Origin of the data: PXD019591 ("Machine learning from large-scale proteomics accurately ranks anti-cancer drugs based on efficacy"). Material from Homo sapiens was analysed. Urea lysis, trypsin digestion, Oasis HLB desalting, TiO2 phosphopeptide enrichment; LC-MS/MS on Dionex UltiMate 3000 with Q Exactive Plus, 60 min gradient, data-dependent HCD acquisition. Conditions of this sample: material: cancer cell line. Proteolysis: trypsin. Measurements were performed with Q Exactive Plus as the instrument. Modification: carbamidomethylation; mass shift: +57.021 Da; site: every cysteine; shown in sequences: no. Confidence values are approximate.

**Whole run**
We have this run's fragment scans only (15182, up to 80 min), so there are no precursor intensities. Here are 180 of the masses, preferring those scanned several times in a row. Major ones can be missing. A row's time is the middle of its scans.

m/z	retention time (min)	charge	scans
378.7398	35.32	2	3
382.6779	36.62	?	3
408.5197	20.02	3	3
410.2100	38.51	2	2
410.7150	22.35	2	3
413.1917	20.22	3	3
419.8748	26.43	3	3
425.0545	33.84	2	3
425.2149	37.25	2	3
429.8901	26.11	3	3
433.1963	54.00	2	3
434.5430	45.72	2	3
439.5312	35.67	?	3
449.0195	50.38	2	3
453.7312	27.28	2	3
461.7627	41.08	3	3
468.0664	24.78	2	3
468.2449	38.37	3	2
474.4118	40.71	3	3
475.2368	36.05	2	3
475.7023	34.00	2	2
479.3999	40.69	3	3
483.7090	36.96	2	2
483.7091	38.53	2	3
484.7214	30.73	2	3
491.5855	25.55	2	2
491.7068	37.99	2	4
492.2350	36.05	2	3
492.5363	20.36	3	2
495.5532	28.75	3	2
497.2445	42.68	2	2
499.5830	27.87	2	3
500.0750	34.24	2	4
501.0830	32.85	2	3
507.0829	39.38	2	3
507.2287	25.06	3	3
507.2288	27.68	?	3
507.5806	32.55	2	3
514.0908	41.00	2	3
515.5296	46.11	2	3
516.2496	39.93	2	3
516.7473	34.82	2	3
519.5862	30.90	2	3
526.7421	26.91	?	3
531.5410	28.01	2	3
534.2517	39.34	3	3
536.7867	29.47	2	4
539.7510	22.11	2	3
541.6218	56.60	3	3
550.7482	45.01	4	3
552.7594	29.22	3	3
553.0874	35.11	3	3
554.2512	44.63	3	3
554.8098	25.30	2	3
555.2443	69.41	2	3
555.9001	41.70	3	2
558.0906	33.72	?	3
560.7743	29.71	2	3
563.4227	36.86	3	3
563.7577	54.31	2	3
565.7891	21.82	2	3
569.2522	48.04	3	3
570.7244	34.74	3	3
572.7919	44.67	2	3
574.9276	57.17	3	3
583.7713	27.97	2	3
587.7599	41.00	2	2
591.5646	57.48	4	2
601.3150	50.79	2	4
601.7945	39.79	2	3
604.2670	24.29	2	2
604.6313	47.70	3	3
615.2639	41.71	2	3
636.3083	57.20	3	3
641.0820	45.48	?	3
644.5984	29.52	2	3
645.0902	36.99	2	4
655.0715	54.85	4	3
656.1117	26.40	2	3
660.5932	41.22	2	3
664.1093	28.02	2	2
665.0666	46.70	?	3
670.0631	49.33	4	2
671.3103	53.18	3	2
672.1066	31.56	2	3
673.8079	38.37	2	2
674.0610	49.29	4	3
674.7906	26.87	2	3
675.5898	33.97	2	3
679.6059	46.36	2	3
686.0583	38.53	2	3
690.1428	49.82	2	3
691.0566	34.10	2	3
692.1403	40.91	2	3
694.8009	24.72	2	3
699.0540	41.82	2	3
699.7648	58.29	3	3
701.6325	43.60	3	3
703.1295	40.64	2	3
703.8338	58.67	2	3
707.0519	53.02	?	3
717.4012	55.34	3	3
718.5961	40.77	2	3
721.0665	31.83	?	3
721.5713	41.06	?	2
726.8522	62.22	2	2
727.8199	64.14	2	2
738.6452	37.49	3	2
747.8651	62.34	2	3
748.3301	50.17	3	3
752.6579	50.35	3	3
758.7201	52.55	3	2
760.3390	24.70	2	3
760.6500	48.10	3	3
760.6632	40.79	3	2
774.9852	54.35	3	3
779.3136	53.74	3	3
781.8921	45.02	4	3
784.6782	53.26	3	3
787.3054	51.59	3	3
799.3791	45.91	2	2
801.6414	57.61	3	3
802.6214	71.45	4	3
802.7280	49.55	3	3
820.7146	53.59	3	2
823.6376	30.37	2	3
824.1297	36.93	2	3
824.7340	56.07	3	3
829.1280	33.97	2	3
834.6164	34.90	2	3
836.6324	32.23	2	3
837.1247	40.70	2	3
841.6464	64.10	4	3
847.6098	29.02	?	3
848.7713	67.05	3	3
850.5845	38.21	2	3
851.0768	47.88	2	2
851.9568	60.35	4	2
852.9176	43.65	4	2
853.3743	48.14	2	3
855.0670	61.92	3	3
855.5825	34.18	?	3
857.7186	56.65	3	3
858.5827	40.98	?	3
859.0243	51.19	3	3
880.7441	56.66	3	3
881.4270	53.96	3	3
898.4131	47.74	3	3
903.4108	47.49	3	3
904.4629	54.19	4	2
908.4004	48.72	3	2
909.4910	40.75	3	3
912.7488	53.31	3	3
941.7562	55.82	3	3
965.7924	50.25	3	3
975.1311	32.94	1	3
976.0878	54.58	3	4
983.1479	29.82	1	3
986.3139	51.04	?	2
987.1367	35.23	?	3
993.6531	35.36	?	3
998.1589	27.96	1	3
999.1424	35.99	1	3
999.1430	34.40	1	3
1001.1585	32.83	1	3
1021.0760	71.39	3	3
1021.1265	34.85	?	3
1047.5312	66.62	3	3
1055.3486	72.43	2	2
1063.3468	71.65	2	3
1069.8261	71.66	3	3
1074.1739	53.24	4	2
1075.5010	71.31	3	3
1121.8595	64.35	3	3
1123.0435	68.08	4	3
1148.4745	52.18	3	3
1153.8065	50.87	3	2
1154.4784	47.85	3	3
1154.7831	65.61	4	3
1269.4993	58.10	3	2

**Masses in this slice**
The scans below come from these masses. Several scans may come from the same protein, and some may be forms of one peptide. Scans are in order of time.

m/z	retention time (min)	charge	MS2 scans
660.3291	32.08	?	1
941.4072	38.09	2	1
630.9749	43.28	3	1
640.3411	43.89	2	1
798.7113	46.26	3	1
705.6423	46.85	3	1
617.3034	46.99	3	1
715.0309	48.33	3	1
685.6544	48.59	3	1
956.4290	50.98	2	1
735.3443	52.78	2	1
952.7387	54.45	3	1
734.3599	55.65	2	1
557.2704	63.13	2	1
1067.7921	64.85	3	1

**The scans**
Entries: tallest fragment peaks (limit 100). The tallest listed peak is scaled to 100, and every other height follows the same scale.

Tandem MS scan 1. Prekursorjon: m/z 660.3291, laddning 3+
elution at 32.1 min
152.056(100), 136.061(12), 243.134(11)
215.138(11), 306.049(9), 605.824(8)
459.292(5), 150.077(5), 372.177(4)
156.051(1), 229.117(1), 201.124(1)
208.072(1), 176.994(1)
First choice: IEEVLSPEGSPSKS[Phospho]PSKK - 30%; else IEEVLSPEGS[Phospho]PSKSPSKK - 20%; else IEEVLSPEGSPS[Phospho]KSPSKK - 5%; else something unlisted - 45%
Protein: Gamma-adducin (ADD3, Q9UEY8), if the peptide is right
Fragment annotation (top candidate): 215.138 (a2); 243.134 (b2); 372.177 (b3); 459.292 (y4); 605.824 (y12-H3PO4 2+)

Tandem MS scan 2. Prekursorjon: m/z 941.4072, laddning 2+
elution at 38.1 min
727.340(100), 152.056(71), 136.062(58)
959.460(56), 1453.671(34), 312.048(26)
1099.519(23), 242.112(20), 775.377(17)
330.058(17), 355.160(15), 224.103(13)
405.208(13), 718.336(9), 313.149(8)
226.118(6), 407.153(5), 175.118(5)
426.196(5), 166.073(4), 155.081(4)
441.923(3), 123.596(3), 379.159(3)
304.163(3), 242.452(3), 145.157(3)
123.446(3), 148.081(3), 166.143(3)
First choice: ASTAPGAEAS[Phospho]PSPCITER - 90%
Protein: ADP-ribosylation factor-like protein 6-interacting protein 4 (ARL6IP4, Q66PJ3)
Fragment annotation: 155.081 (internal PG); 175.118 (y1); 226.118 (internal APG); 242.112 (b3-H2O); 304.163 (y2); 313.149 (b4-H2O); 355.160 (internal PGAE); 405.208 (y3); 426.196 (internal PGAEA); 727.340 (y14-H3PO4 2+); 775.377 (y6); 959.460 (y8); 1099.519 (y10-H3PO4); 1453.671 (y14-H3PO4)

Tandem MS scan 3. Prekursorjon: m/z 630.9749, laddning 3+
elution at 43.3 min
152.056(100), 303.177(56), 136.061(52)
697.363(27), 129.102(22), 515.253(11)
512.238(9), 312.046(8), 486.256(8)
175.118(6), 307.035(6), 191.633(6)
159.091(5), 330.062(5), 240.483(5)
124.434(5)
First choice: KPSGSPDLWKLS[Phospho]PDQR - 90%
Protein: Chromosome alignment-maintaining phosphoprotein 1 (CHAMP1, Q96JM3)
Fragment annotation: 159.091 (immonium W); 175.118 (y1); 303.177 (y2); 515.253 (y4); 697.363 (y6-H3PO4)

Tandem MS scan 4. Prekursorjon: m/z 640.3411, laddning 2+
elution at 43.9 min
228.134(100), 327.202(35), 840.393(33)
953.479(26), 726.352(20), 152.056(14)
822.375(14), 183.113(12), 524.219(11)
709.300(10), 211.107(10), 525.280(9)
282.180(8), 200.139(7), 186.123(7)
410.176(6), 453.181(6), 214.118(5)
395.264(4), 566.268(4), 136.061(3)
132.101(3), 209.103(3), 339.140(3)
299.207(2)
First choice: VLNLT[Phospho]ERQVK - 60%; else something unlisted - 40%
Protein: Homeobox protein Hox-C9 (HOXC9, P31274), if the peptide is right
Fragment annotation: 299.207 (a3); 327.202 (b3); 822.375 (y6-H2O); 840.393 (y6); 953.479 (y7)

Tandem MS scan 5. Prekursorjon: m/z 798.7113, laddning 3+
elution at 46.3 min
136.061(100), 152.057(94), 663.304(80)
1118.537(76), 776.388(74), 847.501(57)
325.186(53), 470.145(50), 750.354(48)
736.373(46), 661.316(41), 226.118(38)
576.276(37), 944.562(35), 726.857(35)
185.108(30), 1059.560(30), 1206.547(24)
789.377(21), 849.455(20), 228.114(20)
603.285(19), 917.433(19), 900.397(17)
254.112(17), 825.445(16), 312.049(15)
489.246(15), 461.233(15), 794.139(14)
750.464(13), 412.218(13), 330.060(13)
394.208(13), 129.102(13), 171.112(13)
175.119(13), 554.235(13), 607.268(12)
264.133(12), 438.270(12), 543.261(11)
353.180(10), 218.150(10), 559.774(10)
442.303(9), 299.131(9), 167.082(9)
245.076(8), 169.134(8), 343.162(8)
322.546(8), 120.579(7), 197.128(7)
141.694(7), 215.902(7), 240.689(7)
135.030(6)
First choice: LGSTAPQVLSTSS[Phospho]PAQQAENEAK - 35%; else LGSTAPQVLSTS[Phospho]SPAQQAENEAK - 20%; else LGSTAPQVLS[Phospho]TSSPAQQAENEAK - 10%; else LGS[Phospho]TAPQVLSTSSPAQQAENEAK - 5%; else something unlisted - 30%
Protein: NSFL1 cofactor p47 (NSFL1C, Q9UNZ2), if the peptide is right
Fragment annotation (top candidate): 129.102 (y1-H2O); 171.112 (b2); 218.150 (y2); 412.218 (b5-H2O); 461.233 (y4); 543.261 (y10 2+); 661.316 (y6); 789.377 (y7); 900.397 (y8-NH3); 917.433 (y8)

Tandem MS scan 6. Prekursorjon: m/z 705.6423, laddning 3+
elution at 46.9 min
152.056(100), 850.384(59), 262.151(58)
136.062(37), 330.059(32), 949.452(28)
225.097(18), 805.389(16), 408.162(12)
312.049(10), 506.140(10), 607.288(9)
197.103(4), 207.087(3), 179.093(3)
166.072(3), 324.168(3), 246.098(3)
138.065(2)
First choice: HSS[Phospho]NPPLESHVGWVMDSR - 75%; else HS[Phospho]SNPPLESHVGWVMDSR - 15%
Protein: La-related protein 1 (LARP1, Q6PKG0)
Fragment annotation (top candidate): 197.103 (a2); 207.087 (b2-H2O); 225.097 (b2); 246.098 (y4-NH3 2+); 262.151 (y2); 324.168 (internal SHV); 408.162 (b4-H3PO4); 506.140 (b4); 607.288 (y5); 805.389 (y14 2+); 850.384 (y7); 949.452 (y8)

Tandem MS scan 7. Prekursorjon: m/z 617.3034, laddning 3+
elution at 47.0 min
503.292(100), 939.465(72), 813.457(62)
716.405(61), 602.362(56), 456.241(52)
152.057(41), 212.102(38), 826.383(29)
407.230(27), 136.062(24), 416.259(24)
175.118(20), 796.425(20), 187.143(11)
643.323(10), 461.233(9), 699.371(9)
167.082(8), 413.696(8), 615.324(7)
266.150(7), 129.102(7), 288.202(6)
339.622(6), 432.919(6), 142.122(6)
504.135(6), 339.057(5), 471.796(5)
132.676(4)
First choice: LT[Phospho]QYHGGSLPNVSQLR - 55%; else LTQYHGGS[Phospho]LPNVSQLR - 40%
Protein: CREB-regulated transcription coactivator 3 (CRTC3, Q6UUV7)
Fragment annotation (top candidate): 175.118 (y1); 212.102 (internal PN); 288.202 (y2); 407.230 (y7 2+); 413.696 (b8-H3PO4 2+); 416.259 (y3); 503.292 (y4); 602.362 (y5); 699.371 (y6-NH3); 716.405 (y6); 796.425 (y7-NH3); 813.457 (y7); 826.383 (b8-H3PO4); 939.465 (b9-H3PO4)

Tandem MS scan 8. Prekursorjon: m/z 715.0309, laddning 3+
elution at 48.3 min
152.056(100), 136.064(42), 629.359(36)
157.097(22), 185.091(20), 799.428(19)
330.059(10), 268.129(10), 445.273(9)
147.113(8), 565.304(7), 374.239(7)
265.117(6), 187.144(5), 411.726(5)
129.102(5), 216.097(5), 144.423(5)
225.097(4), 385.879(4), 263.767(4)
First choice: SPTLSQVHSPLVTS[Phospho]PSANLK - 65%; else SPTLSQVHSPLVT[Phospho]SPSANLK - 15%; else SPTLSQVHS[Phospho]PLVTSPSANLK - 5%; else something unlisted - 15%
Protein: B-cell CLL/lymphoma 9-like protein (BCL9L, Q86UU0)
Fragment annotation (top candidate): 129.102 (y1-H2O); 147.113 (y1); 157.097 (a2); 185.091 (b2); 216.097 (internal SQ); 225.097 (internal HS); 268.129 (b3-H2O); 374.239 (y3); 445.273 (y4); 565.304 (b11-H2O 2+); 629.359 (y6); 799.428 (y8-H3PO4)

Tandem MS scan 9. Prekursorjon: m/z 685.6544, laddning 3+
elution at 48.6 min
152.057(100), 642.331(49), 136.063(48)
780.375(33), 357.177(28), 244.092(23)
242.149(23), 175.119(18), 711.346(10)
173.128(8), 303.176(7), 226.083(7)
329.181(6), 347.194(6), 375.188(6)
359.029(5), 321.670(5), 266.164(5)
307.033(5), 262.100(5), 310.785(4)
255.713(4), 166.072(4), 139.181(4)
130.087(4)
First choice: SSSLIQLTSQNSS[Phospho]PNQQR - 80%; else SSSLIQLTSQNS[Phospho]SPNQQR - 5%; else something unlisted - 15%
Protein: Cleavage and polyadenylation specificity factor subunit 4 (CPSF4, O95639)
Fragment annotation (top candidate): 175.119 (y1); 244.092 (b3-H2O); 262.100 (b3); 303.176 (y2); 321.670 (y5 2+); 347.194 (a4); 357.177 (b4-H2O); 375.188 (b4); 642.331 (y5); 711.346 (y6-H3PO4)

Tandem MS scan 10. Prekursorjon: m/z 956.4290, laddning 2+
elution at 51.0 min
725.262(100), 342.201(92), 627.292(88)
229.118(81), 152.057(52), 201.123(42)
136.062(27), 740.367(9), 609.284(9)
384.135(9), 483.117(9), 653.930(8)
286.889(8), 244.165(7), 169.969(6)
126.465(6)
First choice: DLLVSSGSNNSLPCGS[Phospho]PK - 90%
Protein: Protein PRR14L (PRR14L, Q5THK1)
Fragment annotation: 201.123 (a2); 229.118 (b2); 244.165 (y2); 342.201 (b3); 627.292 (y6-H3PO4); 725.262 (y6); 740.367 (y7-H3PO4)

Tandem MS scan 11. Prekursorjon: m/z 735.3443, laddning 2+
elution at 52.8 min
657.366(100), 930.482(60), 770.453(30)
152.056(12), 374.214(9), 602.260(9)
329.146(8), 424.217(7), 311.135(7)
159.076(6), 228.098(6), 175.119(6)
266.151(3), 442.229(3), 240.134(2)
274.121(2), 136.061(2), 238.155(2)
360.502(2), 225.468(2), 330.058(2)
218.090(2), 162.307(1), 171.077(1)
First choice: SAS[Phospho]TLCLPSVGAAR - 85%; else SAST[Phospho]LCLPSVGAAR - 10%
Protein: Putative rhophilin-2-like protein RHPN2P1 (RHPN2P1, A8MT19) (or a close relative)
Fragment annotation (top candidate): 159.076 (b2); 175.119 (y1); 228.098 (b3-H3PO4); 274.121 (internal LC); 329.146 (b4-H3PO4); 374.214 (y4); 442.229 (b5-H3PO4); 602.260 (b6-H3PO4); 657.366 (y7); 770.453 (y8); 930.482 (y9)

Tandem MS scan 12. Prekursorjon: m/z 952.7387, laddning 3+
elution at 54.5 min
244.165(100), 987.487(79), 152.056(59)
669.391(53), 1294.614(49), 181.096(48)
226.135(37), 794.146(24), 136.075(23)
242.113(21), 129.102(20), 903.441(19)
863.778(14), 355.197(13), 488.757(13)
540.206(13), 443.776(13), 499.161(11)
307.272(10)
First choice: TAS[Phospho]ISSS[Phospho]PSEGTPTVGSYGCTPQSLPK - 15%; else TASISSS[Phospho]PSEGT[Phospho]PTVGSYGCTPQSLPK - 15%; else TAS[Phospho]ISSSPSEGT[Phospho]PTVGSYGCTPQSLPK - 10%; else T[Phospho]ASISSS[Phospho]PSEGTPTVGSYGCTPQSLPK - 5%; else something unlisted - 55%
Protein: La-related protein 1 (LARP1, Q6PKG0), if the peptide is right
Fragment annotation (top candidate): 129.102 (y1-H2O); 136.075 (immonium Y); 242.113 (b3-H3PO4); 244.165 (y2); 355.197 (b4-H3PO4); 540.206 (b5); 669.391 (y6); 987.487 (y9); 1294.614 (y12)

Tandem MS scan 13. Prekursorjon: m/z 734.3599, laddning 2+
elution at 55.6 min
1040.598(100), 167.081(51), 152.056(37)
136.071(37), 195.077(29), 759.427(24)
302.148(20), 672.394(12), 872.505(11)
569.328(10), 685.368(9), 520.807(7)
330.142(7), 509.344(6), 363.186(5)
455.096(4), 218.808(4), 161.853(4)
First choice: YS[Phospho]PPAISPLVSEK - 95%
Protein: Ubiquitin carboxyl-terminal hydrolase 10 (USP10, Q14694)
Fragment annotation: 330.142 (b3-H3PO4); 363.186 (y3); 520.807 (y10 2+); 569.328 (y11 2+); 672.394 (y6); 685.368 (precursor-H3PO4 2+); 759.427 (y7); 872.505 (y8); 1040.598 (y10)

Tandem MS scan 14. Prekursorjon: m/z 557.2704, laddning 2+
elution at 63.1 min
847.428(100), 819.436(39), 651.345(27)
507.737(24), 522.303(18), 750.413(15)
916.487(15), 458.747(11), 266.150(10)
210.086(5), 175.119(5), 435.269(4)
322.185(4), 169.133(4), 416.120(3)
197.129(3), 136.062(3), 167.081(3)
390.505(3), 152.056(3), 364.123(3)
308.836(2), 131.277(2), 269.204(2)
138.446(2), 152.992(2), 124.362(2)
First choice: VPS[Phospho]VESLFR - 99%
Protein: Golgin subfamily A member 4 (GOLGA4, Q13439)
Fragment annotation: 169.133 (a2); 175.119 (y1); 197.129 (b2); 266.150 (b3-H3PO4); 322.185 (y2); 364.123 (b3); 435.269 (y3); 458.747 (y8-H3PO4 2+); 507.737 (y8 2+); 522.303 (y4); 651.345 (y5); 750.413 (y6); 819.436 (y7-H3PO4); 916.487 (y8-H3PO4)

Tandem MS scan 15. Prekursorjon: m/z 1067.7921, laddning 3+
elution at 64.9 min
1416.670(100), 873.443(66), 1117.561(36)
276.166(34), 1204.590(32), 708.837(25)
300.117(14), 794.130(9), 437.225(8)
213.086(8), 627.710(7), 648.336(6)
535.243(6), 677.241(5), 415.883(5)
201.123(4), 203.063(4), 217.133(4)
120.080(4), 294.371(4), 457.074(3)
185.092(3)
First choice: TCNS[Phospho]PQNSTDSVSDIVPDSPFPGALGSDTR - 35%; else TCNSPQNS[Phospho]TDSVSDIVPDSPFPGALGSDTR - 5%; else TCNSPQNSTDS[Phospho]VSDIVPDSPFPGALGSDTR - 5%; else TCNSPQNSTDSVS[Phospho]DIVPDSPFPGALGSDTR - 5%; else something unlisted - 50%
Protein: Ubiquitin carboxyl-terminal hydrolase 10 (USP10, Q14694), if the peptide is right
Fragment annotation (top candidate): 120.080 (immonium F); 185.092 (internal SP); 213.086 (internal PD); 276.166 (y2); 300.117 (internal PDS); 437.225 (y9 2+); 535.243 (y5); 648.336 (y6); 708.837 (y14 2+); 873.443 (y9); 1117.561 (y11); 1204.590 (y12); 1416.670 (y14)

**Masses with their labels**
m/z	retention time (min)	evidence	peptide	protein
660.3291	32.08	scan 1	IEEVLSPEGSPSKS[Phospho]PSKK (only a guess)	ADD3, if the peptide is right
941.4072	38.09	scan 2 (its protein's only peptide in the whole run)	ASTAPGAEAS[Phospho]PSPCITER	ARL6IP4 (rests on one peptide)
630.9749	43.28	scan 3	KPSGSPDLWKLS[Phospho]PDQR	CHAMP1
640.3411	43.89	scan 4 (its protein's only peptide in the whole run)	VLNLT[Phospho]ERQVK (uncertain)	HOXC9, if the peptide is right (rests on one peptide)
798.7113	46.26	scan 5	LGSTAPQVLSTSS[Phospho]PAQQAENEAK (only a guess)	NSFL1C, if the peptide is right
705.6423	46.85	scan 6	HSS[Phospho]NPPLESHVGWVMDSR (site uncertain)	LARP1
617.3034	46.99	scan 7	LT[Phospho]QYHGGSLPNVSQLR (site uncertain)	CRTC3
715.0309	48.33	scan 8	SPTLSQVHSPLVTS[Phospho]PSANLK (site uncertain)	BCL9L
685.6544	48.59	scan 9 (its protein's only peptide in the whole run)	SSSLIQLTSQNSS[Phospho]PNQQR (site uncertain)	CPSF4 (rests on one peptide)
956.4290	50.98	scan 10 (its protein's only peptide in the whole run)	DLLVSSGSNNSLPCGS[Phospho]PK	PRR14L (rests on one peptide)
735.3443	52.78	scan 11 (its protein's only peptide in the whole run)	SAS[Phospho]TLCLPSVGAAR (site uncertain)	RHPN2P1 (or a close relative) (rests on one peptide)
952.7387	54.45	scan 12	TAS[Phospho]ISSS[Phospho]PSEGTPTVGSYGCTPQSLPK (only a guess)	LARP1, if the peptide is right
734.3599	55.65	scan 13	YS[Phospho]PPAISPLVSEK	USP10
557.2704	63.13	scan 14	VPS[Phospho]VESLFR	GOLGA4
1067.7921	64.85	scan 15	TCNS[Phospho]PQNSTDSVSDIVPDSPFPGALGSDTR (only a guess)	USP10, if the peptide is right